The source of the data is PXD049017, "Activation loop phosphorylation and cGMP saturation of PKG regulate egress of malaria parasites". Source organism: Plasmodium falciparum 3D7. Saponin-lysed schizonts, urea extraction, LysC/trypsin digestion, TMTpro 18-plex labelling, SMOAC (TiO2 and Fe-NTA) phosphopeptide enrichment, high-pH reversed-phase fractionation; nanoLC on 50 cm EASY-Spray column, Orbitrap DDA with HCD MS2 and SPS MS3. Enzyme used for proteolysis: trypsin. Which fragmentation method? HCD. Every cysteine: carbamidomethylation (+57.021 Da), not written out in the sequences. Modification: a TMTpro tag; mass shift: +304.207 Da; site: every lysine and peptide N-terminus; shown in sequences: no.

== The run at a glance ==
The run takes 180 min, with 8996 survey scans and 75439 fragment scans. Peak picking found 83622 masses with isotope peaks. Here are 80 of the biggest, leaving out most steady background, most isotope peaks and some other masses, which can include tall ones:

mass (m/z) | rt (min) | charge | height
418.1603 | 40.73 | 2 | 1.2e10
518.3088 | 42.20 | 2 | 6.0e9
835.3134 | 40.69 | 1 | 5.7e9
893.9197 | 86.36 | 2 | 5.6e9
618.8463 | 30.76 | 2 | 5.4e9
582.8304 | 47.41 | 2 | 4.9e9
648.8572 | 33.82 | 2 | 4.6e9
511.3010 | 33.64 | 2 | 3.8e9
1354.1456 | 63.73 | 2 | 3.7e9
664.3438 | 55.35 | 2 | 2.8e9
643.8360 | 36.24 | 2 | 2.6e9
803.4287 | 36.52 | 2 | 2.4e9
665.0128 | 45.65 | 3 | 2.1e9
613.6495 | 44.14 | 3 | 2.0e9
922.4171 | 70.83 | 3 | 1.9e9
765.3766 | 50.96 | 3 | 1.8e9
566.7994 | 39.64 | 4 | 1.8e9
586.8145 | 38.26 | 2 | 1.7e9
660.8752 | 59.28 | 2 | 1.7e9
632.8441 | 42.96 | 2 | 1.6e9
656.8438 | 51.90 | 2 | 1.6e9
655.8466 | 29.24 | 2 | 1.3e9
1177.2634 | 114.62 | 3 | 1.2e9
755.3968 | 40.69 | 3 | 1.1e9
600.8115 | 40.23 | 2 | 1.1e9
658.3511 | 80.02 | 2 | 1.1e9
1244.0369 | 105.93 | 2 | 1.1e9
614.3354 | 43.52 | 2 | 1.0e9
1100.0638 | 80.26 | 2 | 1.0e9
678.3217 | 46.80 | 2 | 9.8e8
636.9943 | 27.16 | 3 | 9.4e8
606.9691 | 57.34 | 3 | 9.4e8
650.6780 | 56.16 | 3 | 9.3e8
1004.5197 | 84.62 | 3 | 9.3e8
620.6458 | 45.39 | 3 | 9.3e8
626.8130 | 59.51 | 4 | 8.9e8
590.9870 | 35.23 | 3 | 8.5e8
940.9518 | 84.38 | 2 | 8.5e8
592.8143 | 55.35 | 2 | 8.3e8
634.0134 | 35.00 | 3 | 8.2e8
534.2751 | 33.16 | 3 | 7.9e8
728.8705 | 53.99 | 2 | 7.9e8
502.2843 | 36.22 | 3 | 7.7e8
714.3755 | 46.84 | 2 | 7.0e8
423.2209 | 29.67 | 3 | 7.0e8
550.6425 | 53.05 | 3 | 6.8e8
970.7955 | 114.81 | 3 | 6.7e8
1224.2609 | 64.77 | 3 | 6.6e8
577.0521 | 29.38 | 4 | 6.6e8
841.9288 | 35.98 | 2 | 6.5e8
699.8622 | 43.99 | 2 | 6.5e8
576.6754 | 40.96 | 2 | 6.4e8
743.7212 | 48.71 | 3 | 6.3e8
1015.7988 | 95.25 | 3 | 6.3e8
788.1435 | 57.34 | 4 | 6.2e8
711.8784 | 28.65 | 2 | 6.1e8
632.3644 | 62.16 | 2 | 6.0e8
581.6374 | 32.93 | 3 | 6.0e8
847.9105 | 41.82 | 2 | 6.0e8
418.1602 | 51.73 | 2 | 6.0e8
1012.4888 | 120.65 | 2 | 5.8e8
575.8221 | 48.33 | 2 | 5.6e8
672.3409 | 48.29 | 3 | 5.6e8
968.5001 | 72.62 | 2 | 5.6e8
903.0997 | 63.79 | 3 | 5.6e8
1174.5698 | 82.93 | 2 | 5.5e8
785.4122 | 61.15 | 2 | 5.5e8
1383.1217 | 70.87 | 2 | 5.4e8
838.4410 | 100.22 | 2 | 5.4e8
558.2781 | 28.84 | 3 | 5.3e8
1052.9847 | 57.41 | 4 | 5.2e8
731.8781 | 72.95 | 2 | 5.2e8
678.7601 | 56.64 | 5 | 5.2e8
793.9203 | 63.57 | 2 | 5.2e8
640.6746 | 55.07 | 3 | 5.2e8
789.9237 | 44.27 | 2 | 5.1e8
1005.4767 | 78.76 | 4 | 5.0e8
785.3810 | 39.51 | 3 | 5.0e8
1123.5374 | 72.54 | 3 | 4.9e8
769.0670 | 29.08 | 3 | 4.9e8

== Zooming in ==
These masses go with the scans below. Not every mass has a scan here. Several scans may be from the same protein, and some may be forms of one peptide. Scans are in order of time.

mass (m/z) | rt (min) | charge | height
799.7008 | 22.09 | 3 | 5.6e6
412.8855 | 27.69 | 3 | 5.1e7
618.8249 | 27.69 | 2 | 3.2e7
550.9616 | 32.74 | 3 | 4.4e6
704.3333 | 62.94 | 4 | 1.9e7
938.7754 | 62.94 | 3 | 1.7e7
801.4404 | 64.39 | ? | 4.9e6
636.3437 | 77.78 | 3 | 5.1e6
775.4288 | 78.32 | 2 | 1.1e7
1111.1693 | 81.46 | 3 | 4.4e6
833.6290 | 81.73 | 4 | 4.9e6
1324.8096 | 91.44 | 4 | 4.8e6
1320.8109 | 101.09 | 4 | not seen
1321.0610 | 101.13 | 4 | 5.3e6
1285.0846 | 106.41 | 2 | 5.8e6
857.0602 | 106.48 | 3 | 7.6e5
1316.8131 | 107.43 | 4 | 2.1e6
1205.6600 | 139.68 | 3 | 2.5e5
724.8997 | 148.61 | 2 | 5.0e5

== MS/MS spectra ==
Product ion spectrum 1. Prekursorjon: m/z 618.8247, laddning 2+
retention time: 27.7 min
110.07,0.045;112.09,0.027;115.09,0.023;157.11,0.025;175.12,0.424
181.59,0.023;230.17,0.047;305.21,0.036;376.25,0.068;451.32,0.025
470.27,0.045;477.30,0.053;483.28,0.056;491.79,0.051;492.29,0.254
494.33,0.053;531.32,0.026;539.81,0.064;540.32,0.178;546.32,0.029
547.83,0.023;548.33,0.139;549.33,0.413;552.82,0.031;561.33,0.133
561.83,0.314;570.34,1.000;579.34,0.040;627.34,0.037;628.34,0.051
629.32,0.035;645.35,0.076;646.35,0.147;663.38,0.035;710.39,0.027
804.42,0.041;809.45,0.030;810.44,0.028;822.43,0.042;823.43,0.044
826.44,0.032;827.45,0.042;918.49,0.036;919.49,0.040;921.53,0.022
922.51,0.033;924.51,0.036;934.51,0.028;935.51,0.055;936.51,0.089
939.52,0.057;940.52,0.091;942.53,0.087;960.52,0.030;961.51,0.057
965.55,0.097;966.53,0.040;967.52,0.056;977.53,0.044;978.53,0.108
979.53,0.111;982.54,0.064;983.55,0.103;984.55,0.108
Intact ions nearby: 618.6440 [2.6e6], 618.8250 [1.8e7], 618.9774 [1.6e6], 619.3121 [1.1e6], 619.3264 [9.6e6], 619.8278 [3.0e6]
Assignment: ATS(ph)YVRR
ID confidence: likely, 65%
Other candidates: ATSY(ph)VRR, long shot, 20%
The fragments leave the site open.
Assignments, assuming the first: y1+ 175.12; b1+ 376.25; b2+ 477.30; intact tag 305.21; b3-H3PO4+ 546.32; Imm-R-NH3 112.09; y1-H2O+ 157.11

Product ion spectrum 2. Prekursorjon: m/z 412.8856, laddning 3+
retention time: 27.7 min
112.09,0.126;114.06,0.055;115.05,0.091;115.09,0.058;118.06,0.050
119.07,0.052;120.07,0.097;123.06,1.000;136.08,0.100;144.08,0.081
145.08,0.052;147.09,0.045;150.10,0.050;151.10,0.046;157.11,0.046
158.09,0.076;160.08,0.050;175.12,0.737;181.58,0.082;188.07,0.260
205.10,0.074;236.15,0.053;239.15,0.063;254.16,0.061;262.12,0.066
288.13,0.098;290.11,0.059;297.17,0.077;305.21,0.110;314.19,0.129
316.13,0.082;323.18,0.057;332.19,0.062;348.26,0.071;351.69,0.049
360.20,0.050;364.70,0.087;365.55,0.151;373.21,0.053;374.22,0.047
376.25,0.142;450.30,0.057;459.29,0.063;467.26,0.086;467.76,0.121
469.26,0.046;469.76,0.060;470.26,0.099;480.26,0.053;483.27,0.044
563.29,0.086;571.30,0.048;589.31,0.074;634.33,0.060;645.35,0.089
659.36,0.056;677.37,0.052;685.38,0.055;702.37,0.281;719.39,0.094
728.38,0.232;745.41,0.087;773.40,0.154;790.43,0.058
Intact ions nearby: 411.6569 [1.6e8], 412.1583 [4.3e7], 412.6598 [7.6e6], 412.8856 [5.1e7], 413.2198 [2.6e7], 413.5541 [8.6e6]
Assignment: ATS(ph)YVRR
ID confidence: toss-up, 40%
Other candidates: AT(ph)SYVRR, long shot, 35%; ATSY(ph)VRR, long shot, 10%
The fragments leave the site open.
Assignments, assuming the first: y1+ 175.12; b1+ 376.25; y2-NH3+ 314.19; Imm-R-NH3 112.09; intact tag 305.21; Imm-Y 136.08; y1-NH3+ 158.09; a1+ 348.26; b2-H2O+ 459.29; y1-H2O+ 157.11

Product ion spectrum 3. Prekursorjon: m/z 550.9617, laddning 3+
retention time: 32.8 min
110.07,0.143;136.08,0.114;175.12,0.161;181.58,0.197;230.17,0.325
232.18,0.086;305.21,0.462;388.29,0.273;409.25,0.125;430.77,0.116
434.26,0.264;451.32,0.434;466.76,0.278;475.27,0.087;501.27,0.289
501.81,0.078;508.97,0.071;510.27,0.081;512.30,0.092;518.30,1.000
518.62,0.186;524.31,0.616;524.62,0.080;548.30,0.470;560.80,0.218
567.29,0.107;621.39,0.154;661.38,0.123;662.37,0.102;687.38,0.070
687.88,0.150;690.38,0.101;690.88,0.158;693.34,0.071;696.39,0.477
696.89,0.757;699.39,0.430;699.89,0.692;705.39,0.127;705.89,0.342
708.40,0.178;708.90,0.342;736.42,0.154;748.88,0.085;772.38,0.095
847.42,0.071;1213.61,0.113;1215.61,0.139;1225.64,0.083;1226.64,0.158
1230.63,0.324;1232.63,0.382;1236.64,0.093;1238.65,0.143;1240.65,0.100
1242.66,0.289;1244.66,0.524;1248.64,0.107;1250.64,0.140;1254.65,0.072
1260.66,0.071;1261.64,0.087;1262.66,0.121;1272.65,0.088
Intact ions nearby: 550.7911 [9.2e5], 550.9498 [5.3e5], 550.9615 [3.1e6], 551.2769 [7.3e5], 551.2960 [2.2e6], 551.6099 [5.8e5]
Assignment: ENLRDST(ph)K
ID confidence: toss-up, 55%
Other candidates: ENLRDS(ph)TK, toss-up, 45%
The fragments leave the site open.
Assignments, assuming the first: precursor-H3PO4+++ 518.30; b2+ 548.30; intact tag 305.21; y1+ 451.32; b6-H2O++ 501.27; b5++ 466.76; b1+ 434.26; y3-H3PO4+ 621.39; y4-H3PO4+ 736.42; b4++ 409.25; b3+ 661.38; b6++ 510.27

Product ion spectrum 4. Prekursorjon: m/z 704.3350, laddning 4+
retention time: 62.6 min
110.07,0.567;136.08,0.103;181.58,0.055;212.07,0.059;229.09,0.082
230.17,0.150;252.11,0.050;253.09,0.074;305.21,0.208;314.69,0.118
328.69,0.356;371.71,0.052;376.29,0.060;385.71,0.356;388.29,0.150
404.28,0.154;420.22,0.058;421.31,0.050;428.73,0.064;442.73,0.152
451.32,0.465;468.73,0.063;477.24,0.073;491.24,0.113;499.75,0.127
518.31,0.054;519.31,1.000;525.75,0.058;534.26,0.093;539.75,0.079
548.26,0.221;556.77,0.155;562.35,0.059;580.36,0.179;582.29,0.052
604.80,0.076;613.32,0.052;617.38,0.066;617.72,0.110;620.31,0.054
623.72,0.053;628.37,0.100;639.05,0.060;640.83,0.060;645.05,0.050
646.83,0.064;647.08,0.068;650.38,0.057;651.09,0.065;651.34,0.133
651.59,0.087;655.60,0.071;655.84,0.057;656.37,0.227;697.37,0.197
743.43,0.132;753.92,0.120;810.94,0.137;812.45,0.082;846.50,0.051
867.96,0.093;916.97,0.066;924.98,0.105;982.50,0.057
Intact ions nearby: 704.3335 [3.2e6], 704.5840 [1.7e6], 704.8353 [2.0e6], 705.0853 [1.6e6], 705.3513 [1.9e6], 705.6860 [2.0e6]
Assignment: VDHNNNNLLERNS(ph)S(ph)YEK
ID confidence: near certain, 99%
Assignments: b2+ 519.31; Imm-H 110.07; y1+ 451.32; b3++ 328.69; b4++ 385.71; b3+ 656.37; b7-NH3++ 548.26; intact tag 305.21; y2+ 580.36; b7++ 556.77; b1+ 404.28; b5++ 442.73; y3+ 743.43; b6++ 499.75; b6-NH3++ 491.24; Imm-Y 136.08; a3+ 628.37; int(NN) 229.09; y4-H3PO4+ 812.45; b8-NH3++ 604.80; int(DH) 253.09; a1+ 376.29; y2-H2O+ 562.35; b8++ 613.32; int(HN) 252.11

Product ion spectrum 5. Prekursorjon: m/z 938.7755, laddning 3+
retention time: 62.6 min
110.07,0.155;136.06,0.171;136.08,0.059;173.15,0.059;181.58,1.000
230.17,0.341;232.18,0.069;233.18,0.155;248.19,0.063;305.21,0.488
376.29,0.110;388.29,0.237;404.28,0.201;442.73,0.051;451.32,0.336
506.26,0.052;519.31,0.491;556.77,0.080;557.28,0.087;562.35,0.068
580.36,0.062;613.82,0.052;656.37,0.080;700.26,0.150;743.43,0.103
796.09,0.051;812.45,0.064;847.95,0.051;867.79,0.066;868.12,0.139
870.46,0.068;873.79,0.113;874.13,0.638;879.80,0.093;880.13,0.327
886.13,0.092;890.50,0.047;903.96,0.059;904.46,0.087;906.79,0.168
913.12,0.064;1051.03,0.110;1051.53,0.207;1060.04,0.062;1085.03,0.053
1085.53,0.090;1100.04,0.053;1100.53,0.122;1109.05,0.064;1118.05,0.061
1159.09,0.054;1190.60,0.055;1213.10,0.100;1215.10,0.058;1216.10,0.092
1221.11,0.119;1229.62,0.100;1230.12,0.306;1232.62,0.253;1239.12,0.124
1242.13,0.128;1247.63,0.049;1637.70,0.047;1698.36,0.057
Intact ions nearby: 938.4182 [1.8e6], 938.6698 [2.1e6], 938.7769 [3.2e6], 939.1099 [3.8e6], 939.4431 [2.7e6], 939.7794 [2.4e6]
Same neutral mass as scan 4, at another charge and at about the same time. Shared peaks include scan 4's b1+, b2+, b3+, b5++, b7++, y1+, y2+ and y3+.
Assignment: VDHNNNNLLERNS(ph)S(ph)YEK
ID confidence: near certain, 99%
Assignments: b2+ 519.31; intact tag 305.21; y1+ 451.32; b1+ 404.28; Imm-H 110.07; a1+ 376.29; y3+ 743.43; b13-H3PO4++ M+1 904.46; b7++ M+1 557.28; b3+ 656.37; b7++ 556.77; y2-H2O+ 562.35; y4-H3PO4+ 812.45; y2+ 580.36; Imm-Y 136.08; b13-H3PO4++ 903.96; b5++ 442.73

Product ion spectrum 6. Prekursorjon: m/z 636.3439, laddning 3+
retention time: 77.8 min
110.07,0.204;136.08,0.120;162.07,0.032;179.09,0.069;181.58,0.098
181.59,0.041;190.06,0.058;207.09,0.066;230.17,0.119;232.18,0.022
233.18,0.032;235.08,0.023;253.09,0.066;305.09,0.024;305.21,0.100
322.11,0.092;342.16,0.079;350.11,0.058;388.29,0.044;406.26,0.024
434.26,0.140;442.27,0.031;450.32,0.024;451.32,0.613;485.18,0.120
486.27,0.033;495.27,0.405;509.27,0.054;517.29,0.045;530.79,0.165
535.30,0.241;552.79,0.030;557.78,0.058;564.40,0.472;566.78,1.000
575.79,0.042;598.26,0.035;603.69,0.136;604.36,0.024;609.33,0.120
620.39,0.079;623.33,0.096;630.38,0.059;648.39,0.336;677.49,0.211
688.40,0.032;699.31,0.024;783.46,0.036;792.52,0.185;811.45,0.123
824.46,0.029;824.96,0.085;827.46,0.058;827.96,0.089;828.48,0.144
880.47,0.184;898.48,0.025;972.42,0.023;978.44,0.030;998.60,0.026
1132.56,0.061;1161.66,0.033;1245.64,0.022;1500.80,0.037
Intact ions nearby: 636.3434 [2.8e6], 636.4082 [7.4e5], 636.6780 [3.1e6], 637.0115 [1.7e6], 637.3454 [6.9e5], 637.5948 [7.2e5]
Assignment: ETLYS(ph)HDIIK
ID confidence: near certain, 99%
Assignments: b7-H3PO4++ 566.78; y1+ 451.32; y2+ 564.40; b3+ 648.39; b2+ 535.30; y3+ 677.49; Imm-H 110.07; y4+ 792.52; b5-H3PO4+ 880.47; b1+ 434.26; precursor-H3PO4+++ 603.69; b4+ 811.45; Imm-Y 136.08; intact tag 305.21; b8-H3PO4++ 623.33; a3+ 620.39; int(HD) 253.09; b7-H3PO4+ 1132.56; b3-H2O+ 630.38; b6-H3PO4++ 509.27; b2-H2O+ 517.29; a4+ 783.46; y7-H3PO4+ 1161.66; y9-H3PO4++ 688.40; y6-H3PO4+ 998.60; a1+ 406.26; b8-H3PO4+ 1245.64

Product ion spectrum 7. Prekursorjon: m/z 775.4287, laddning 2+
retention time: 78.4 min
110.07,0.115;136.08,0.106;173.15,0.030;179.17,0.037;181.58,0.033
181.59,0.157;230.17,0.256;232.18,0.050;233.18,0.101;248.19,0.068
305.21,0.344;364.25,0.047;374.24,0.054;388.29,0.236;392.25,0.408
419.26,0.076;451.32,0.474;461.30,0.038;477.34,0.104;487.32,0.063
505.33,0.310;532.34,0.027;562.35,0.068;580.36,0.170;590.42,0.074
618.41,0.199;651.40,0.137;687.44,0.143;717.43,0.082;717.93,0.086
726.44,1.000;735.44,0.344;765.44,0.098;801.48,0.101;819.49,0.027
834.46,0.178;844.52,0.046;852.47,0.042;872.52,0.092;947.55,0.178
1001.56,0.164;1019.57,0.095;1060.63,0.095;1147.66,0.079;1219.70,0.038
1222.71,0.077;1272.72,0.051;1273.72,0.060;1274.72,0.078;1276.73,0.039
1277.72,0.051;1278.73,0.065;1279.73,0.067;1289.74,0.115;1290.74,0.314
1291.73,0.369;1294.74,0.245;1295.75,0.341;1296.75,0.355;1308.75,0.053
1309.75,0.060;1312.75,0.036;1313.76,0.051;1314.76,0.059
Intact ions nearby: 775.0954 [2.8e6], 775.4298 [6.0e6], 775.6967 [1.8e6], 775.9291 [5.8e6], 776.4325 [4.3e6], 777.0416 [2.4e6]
Assignment: SLLS(ph)NAEK
ID confidence: near certain, 99%
Assignments: precursor-H3PO4++ 726.44; y1+ 451.32; b1+ 392.25; intact tag 305.21; b2+ 505.33; b3+ 618.41; y6-H3PO4+ 947.55; y5-H3PO4+ 834.46; y2+ 580.36; b7-H3PO4+ 1001.56; b4-H3PO4+ 687.44; y3+ 651.40; a2+ 477.34; b5-H3PO4+ 801.48; y4+ 765.44; y7-H3PO4+ 1060.63; b6-H3PO4+ 872.52; a3+ 590.42; y2-H2O+ 562.35; b2-H2O+ 487.32; a1+ 364.25

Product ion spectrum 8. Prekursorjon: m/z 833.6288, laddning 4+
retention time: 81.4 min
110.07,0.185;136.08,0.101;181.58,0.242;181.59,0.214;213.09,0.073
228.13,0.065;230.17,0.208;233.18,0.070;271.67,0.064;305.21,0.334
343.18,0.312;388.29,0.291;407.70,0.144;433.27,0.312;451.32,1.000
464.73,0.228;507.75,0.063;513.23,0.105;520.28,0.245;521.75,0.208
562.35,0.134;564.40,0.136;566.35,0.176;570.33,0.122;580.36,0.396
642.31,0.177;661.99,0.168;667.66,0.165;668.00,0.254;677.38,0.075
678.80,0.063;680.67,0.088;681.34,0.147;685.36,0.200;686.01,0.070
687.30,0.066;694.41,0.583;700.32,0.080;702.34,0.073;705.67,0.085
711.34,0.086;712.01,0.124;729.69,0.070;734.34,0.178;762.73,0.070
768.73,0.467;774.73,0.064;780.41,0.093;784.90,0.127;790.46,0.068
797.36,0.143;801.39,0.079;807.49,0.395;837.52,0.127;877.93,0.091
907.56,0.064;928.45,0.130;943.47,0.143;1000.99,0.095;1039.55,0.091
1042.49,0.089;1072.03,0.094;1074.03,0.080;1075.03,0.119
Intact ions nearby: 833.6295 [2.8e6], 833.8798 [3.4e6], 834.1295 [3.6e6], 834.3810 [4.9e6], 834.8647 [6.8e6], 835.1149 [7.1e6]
Assignment: QHDENNFS(ph)DKS(ph)GS(ph)MVLNEK
ID confidence: very likely, 95%
Assignments: y1+ 451.32; y3+ 694.41; y2+ 580.36; y4+ 807.49; intact tag 305.21; b1+ 433.27; b3++ 343.18; b5++ 464.73; b6++ 521.75; b3+ 685.36; Imm-H 110.07; b4++ 407.70; y2-H2O+ 562.35; b5+ 928.45; b2+ 570.33; b6-NH3++ 513.23; b6+ 1042.49; y3-NH3+ 677.38; y4-NH3+ 790.46; b9-H3PO4++ 687.30; int(LN) 228.13

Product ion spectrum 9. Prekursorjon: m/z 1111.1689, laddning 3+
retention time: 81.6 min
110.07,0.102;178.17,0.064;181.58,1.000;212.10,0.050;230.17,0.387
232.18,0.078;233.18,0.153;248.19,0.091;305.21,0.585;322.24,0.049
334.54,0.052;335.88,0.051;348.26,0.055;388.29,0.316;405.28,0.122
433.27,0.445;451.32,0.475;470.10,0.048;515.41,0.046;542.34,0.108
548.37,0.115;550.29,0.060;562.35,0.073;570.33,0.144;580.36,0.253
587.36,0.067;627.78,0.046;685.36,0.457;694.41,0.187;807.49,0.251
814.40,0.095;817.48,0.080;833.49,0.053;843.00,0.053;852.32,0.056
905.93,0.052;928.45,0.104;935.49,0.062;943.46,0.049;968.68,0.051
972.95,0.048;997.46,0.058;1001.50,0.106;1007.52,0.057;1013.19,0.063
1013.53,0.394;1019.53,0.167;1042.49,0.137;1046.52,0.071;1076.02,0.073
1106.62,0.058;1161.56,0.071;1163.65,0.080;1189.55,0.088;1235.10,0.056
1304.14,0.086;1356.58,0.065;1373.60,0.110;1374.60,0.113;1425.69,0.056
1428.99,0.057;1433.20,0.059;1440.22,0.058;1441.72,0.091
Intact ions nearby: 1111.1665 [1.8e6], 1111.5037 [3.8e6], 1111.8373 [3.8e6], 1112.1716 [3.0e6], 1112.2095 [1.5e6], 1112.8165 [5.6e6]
The same neutral mass as scan 8, in a different charge state and at about the same time. The peaks in common include that scan's b2+, b3+, b5+, b6+, y1+, y2+, y3+ and y4+.
Assignment: QHDENNFS(ph)DKS(ph)GS(ph)MVLNEK
ID confidence: very likely, 95%
Assignments: intact tag 305.21; y1+ 451.32; b3+ 685.36; b1+ 433.27; y2+ 580.36; y4+ 807.49; y3+ 694.41; b2+ 570.33; b6+ 1042.49; a1+ 405.28; b9-H3PO4+ M+1 1374.60; b9-H3PO4+ 1373.60; a2+ 542.34; b5+ 928.45; Imm-H 110.07; b4+ 814.40; b7+ 1189.55; y8-H3PO4+ 1163.65; y2-H2O+ 562.35; a7+ 1161.56; y7-H3PO4+ 1106.62

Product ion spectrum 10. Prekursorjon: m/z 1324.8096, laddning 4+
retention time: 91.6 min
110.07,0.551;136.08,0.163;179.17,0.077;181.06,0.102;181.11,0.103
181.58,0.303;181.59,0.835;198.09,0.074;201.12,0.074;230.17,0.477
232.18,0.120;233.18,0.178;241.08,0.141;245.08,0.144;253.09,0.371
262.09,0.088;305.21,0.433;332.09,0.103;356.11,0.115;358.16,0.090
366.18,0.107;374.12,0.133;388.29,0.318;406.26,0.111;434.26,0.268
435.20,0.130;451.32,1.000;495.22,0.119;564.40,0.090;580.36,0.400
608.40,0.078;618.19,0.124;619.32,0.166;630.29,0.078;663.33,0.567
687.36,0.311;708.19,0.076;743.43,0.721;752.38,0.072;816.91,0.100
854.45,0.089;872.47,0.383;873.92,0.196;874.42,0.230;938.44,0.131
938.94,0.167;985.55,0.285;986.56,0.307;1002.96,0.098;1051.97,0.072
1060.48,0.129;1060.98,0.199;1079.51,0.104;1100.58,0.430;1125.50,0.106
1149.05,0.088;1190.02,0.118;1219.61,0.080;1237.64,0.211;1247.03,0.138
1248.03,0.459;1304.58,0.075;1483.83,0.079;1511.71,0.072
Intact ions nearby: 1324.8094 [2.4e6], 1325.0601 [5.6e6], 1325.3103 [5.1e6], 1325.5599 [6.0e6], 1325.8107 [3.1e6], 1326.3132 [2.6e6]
Assignment: ENDKYDEEDEEDEEDIEEDNM(ox)NYM(ox)DS(ph)IHDLEYEK
ID confidence: toss-up, 55%
Other candidates: ENDKYDEEDEEDEEDIEEDNM(ox)NY(ph)M(ox)DSIHDLEYEK, long shot, 30%
The fragments leave the site open.
Assignments, assuming the first: y1+ 451.32; y3+ 743.43; b3+ 663.33; Imm-H 110.07; intact tag 305.21; y6+ 1100.58; y2+ 580.36; y4+ 872.47; int(HD) 253.09; b6++ 687.36; y5+ M+1 986.56; y5+ 985.55; b1+ 434.26; b9++ M+1 874.42; y7+ 1237.64; b12++ M+1 1060.98; b9++ 873.92; b10++ M+1 938.94; y7++ 619.32; Imm-Y 136.08; int(DE) 245.08; b15++ 1247.03; int(DEE) 374.12; b10++ 938.44; b12++ 1060.48; int(HDLE) 495.22; int(DEE-H2O) 356.11; a1+ 406.26; int(IHD) 366.18; b11++ 1002.96; int(EDI) 358.16; y4-H2O+ 854.45; int(NM(ox)) 262.09; b12-NH3++ 1051.97

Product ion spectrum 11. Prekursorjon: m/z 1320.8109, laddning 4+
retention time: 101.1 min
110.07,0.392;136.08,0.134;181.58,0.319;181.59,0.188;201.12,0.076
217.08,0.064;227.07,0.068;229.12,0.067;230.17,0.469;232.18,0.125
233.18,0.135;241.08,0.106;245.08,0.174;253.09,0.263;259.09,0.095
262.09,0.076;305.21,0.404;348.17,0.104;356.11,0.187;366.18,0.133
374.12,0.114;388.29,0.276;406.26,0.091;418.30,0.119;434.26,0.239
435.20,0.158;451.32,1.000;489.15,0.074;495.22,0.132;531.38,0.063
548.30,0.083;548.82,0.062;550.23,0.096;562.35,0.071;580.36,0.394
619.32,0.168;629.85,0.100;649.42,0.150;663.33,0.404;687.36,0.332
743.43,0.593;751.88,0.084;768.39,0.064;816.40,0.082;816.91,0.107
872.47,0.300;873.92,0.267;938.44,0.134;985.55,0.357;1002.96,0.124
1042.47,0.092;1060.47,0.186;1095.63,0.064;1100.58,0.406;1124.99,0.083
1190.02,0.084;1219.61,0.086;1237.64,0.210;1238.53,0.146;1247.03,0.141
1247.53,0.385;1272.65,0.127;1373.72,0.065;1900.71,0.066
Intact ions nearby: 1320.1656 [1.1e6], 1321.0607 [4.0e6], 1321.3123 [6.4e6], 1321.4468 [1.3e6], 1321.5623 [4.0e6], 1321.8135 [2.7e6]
Assignment: ENDKYDEEDEEDEEDIEEDNM(ox)NYMDS(ph)IHDLEYEK
ID confidence: toss-up, 40%
Other candidates: ENDKYDEEDEEDEEDIEEDNMNY(ph)M(ox)DSIHDLEYEK, long shot, 30%; ENDKYDEEDEEDEEDIEEDNM(ox)NY(ph)MDSIHDLEYEK, long shot, 25%
The fragments leave the site open.
Assignments, assuming the first: y1+ 451.32; y3+ 743.43; y6+ 1100.58; b3+ 663.33; intact tag 305.21; y2+ 580.36; Imm-H 110.07; b15++ M+1 1247.53; y5+ 985.55; b6++ 687.36; y4+ 872.47; b9++ 873.92; int(HD) 253.09; b1+ 434.26; y7+ 1237.64; int(DEE-H2O) 356.11; b12++ 1060.47; int(DE) 245.08; y7++ 619.32; b15-NH3++ 1238.53; b15++ 1247.03; b10++ 938.44; Imm-Y 136.08; int(IHD) 366.18; int(HDLE) 495.22; b11++ 1002.96; int(DEE) 374.12; b8++ M+1 816.91; int(EE-H2O) 241.08; b5++ 629.85; int(EE) 259.09; a1+ 406.26; b7++ 751.88; b2+ 548.30; b13++ 1124.99; b8++ 816.40; int(DI-CO) 201.12; int(NM(ox)) 262.09; int(DEED) 489.15; y2-H2O+ 562.35; int(DE-H2O) 227.07; int(DI) 229.12; b6+ 1373.72; b4+ 1095.63; int(DE-CO) 217.08

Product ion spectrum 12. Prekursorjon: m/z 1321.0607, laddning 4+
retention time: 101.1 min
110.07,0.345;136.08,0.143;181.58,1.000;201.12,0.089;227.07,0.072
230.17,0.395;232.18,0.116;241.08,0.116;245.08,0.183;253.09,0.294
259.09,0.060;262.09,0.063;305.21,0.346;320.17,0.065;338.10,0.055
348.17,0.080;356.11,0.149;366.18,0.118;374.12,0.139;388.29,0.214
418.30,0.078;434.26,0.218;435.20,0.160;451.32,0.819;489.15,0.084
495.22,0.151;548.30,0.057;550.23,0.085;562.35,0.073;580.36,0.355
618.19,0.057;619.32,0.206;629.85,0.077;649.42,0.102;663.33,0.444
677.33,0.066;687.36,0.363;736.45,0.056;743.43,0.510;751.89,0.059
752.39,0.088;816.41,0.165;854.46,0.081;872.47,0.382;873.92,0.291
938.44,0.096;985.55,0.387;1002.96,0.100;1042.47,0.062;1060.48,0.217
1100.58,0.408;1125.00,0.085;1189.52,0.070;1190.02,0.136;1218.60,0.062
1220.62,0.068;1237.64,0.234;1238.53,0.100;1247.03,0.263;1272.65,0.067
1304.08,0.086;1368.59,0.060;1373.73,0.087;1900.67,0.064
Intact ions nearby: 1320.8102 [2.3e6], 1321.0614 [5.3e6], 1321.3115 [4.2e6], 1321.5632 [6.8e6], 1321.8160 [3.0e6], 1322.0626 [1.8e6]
Assignment: ENDKYDEEDEEDEEDIEEDNM(ox)NYMDS(ph)IHDLEYEK with an M+1 precursor
ID confidence: toss-up, 45%
Other candidates: ENDKYDEEDEEDEEDIEEDNMNY(ph)M(ox)DSIHDLEYEK with an M+1 precursor, long shot, 30%; ENDKYDEEDEEDEEDIEEDNM(ox)NY(ph)MDSIHDLEYEK with an M+1 precursor, long shot, 20%
The fragments leave the site open.
Assignments, assuming the first: y1+ 451.32; y3+ 743.43; b3+ 663.33; y6+ 1100.58; y5+ 985.55; y4+ 872.47; b6++ 687.36; y2+ 580.36; intact tag 305.21; Imm-H 110.07; int(HD) 253.09; b9++ 873.92; b15++ 1247.03; y7+ 1237.64; b1+ 434.26; b12++ 1060.48; y7++ 619.32; int(DE) 245.08; b8++ 816.41; int(HDLE) 495.22; int(DEE-H2O) 356.11; Imm-Y 136.08; int(DEE) 374.12; b14++ M+1 1190.02; int(IHD) 366.18; int(EE-H2O) 241.08; b15-NH3++ 1238.53; b11++ 1002.96; b10++ 938.44; b7++ M+1 752.39; b6+ 1373.73; b13++ 1125.00; int(DEED) 489.15; y4-H2O+ 854.46; b5++ 629.85; y2-H2O+ 562.35; int(DE-H2O) 227.07; b14++ 1189.52; y7-NH3+ 1220.62; int(NM(ox)) 262.09; int(EE) 259.09; b7++ 751.89; b2+ 548.30

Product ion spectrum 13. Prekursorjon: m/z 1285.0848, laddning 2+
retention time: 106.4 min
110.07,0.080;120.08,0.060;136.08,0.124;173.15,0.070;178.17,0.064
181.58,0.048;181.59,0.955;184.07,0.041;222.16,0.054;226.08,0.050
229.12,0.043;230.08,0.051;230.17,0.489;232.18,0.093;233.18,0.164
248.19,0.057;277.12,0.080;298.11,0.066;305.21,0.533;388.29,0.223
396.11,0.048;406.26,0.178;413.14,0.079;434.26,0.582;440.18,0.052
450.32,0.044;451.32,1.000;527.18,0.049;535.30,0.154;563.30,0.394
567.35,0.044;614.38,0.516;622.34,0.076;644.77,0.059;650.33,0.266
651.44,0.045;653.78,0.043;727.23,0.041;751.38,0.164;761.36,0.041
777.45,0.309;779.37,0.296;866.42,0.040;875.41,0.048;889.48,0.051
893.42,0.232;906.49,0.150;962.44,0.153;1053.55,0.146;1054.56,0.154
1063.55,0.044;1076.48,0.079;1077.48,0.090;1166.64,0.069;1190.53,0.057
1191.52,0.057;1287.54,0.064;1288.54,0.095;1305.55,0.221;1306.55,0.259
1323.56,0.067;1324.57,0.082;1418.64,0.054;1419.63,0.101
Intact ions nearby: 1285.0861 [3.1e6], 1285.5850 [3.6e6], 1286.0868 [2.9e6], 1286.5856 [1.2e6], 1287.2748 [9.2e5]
Assignment: EESENS(ph)NNDIFEYYK
ID confidence: near certain, 99%
Assignments: y1+ 451.32; b1+ 434.26; intact tag 305.21; y2+ 614.38; b2+ 563.30; y3+ 777.45; b4+ 779.37; b3+ 650.33; b9-H3PO4+ M+1 1306.55; b5+ 893.42; b9-H3PO4+ 1305.55; a1+ 406.26; a4+ 751.38; a2+ 535.30; y5+ M+1 1054.56; b6-H3PO4+ 962.44; y4+ 906.49; y5+ 1053.55; Imm-Y 136.08; b7-H3PO4+ M+1 1077.48; int(FE) 277.12; b7-H3PO4+ 1076.48; a3+ 622.34; y6+ 1166.64; Imm-F 120.08; b8-H3PO4+ M+1 1191.52; b8-H3PO4+ 1190.53; b10-H3PO4+ 1418.64; int(FEY) 440.18; int(ND) 230.08; b5-H2O+ 875.41; int(DI) 229.12; b4-H2O+ 761.36

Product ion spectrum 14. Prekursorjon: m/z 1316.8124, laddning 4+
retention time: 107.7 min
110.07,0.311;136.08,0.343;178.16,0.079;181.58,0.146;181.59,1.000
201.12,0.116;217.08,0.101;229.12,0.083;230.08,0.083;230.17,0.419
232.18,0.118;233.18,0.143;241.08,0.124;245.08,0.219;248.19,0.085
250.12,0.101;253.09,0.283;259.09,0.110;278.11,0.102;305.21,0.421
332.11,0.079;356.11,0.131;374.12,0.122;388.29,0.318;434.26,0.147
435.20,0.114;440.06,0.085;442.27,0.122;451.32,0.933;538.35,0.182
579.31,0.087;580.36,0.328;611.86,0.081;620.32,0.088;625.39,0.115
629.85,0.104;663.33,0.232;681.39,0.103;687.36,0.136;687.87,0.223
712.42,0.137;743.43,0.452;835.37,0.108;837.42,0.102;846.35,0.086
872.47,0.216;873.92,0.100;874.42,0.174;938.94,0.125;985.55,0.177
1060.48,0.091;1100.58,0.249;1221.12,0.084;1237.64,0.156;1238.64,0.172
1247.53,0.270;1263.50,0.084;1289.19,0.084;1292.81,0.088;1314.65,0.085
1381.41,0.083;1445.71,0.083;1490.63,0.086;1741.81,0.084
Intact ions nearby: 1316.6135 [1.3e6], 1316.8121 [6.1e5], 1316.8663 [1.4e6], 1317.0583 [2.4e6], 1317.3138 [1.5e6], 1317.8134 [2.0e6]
Assignment: ENDKYDEEDEEDEEDIEEDNMNYMDS(ph)IHDLEYEK
ID confidence: toss-up, 50%
Other candidates: ENDKYDEEDEEDEEDIEEDNMNY(ph)MDSIHDLEYEK, toss-up, 40%
The fragments leave the site open.
Assignments, assuming the first: y1+ 451.32; y3+ 743.43; intact tag 305.21; Imm-Y 136.08; y2+ 580.36; Imm-H 110.07; y6+ 1100.58; b3+ 663.33; b6++ M+1 687.87; y4+ 872.47; y5+ 985.55; b9++ M+1 874.42; y7+ M+1 1238.64; y7+ 1237.64; b1+ 434.26; b6++ 687.36; int(DEE-H2O) 356.11; int(DEE) 374.12; b5++ 629.85; b9++ 873.92; b12++ 1060.48

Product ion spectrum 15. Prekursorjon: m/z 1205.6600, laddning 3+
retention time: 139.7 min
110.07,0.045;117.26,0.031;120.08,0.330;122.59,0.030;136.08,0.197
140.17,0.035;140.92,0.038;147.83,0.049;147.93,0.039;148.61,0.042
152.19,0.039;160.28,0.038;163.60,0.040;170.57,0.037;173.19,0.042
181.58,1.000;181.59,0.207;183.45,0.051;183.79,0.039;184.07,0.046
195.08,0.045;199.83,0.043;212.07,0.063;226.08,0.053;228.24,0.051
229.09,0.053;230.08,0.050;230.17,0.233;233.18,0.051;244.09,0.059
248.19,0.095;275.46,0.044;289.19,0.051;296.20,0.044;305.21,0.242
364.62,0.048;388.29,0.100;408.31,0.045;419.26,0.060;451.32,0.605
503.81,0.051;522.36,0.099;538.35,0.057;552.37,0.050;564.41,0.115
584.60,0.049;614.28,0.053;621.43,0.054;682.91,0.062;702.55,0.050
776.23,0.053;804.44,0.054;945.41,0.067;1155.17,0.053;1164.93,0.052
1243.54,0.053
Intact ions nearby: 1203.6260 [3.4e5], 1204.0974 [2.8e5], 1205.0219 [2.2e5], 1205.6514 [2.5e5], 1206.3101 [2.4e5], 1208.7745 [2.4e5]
Assignment: unidentified

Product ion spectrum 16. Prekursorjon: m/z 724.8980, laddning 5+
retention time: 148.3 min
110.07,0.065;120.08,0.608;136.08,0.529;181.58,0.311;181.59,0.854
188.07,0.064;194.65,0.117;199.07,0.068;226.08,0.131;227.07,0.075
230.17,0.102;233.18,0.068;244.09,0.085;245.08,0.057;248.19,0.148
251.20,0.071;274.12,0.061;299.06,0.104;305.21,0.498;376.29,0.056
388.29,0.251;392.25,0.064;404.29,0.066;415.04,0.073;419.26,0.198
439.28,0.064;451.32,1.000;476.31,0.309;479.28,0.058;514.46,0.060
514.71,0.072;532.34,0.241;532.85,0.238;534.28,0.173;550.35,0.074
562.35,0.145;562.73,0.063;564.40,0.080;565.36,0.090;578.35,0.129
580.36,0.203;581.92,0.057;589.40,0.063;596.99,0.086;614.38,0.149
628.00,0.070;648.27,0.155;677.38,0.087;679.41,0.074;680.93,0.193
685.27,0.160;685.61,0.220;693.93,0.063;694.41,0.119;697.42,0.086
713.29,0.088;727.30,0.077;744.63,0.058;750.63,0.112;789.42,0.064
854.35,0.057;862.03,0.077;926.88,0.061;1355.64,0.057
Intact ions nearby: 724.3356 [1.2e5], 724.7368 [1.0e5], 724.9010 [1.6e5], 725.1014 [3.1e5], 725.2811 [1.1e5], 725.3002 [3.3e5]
Assignment: not identified

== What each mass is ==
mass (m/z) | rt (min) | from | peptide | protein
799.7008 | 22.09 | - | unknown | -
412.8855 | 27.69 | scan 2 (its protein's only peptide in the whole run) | ATS(ph)YVRR (site uncertain) | Cation/H+ antiporter (C6KSN3) (rests on one peptide)
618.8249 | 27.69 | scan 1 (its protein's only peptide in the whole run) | ATS(ph)YVRR (site uncertain) | Cation/H+ antiporter (C6KSN3) (rests on one peptide)
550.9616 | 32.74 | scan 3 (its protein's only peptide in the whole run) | ENLRDST(ph)K (site uncertain) | Uncharacterized protein (A0A144A3H3) (rests on one peptide)
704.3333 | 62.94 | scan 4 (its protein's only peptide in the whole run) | VDHNNNNLLERNS(ph)S(ph)YEK | Uncharacterized protein (C0H557) (rests on one peptide)
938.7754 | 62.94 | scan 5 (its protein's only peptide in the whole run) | VDHNNNNLLERNS(ph)S(ph)YEK | Uncharacterized protein (C0H557) (rests on one peptide)
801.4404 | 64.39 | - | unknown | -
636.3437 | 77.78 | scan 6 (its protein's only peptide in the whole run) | ETLYS(ph)HDIIK | Protein kinase, putative (Q8I2P9) (rests on one peptide)
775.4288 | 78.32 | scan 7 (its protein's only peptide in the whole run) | SLLS(ph)NAEK | Large ribosomal subunit protein uL22 (Q8IDI5) (rests on one peptide)
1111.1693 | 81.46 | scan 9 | QHDENNFS(ph)DKS(ph)GS(ph)MVLNEK | Plasmodium RESA N-terminal domain-containing protein (Q8I205)
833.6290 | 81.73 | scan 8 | QHDENNFS(ph)DKS(ph)GS(ph)MVLNEK | Plasmodium RESA N-terminal domain-containing protein (Q8I205)
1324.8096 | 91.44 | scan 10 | ENDKYDEEDEEDEEDIEEDNM(ox)NYM(ox)DS(ph)IHDLEYEK (site uncertain) | Plasmodium RESA N-terminal domain-containing protein (Q8I205)
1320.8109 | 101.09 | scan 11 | ENDKYDEEDEEDEEDIEEDNM(ox)NYMDS(ph)IHDLEYEK (site uncertain) | Plasmodium RESA N-terminal domain-containing protein (Q8I205)
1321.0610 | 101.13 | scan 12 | ENDKYDEEDEEDEEDIEEDNM(ox)NYMDS(ph)IHDLEYEK with an M+1 precursor (site uncertain) | Plasmodium RESA N-terminal domain-containing protein (Q8I205)
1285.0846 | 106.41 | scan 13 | EESENS(ph)NNDIFEYYK | Plasmodium RESA N-terminal domain-containing protein (Q8I205)
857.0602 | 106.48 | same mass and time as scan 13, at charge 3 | EESENS(ph)NNDIFEYYK | Plasmodium RESA N-terminal domain-containing protein (Q8I205)
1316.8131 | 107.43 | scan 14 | ENDKYDEEDEEDEEDIEEDNMNYMDS(ph)IHDLEYEK (site uncertain) | Plasmodium RESA N-terminal domain-containing protein (Q8I205)
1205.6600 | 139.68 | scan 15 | unknown | -
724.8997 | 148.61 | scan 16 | unknown | -

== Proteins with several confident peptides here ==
- Scans 8, 9, 10, 11, 12, 13 and 14: 3 peptides of Plasmodium RESA N-terminal domain-containing protein (PF3D7_0402100, Q8I205). These scans cover residues 92-106, 114-132 and 340-373 of its 575 residues.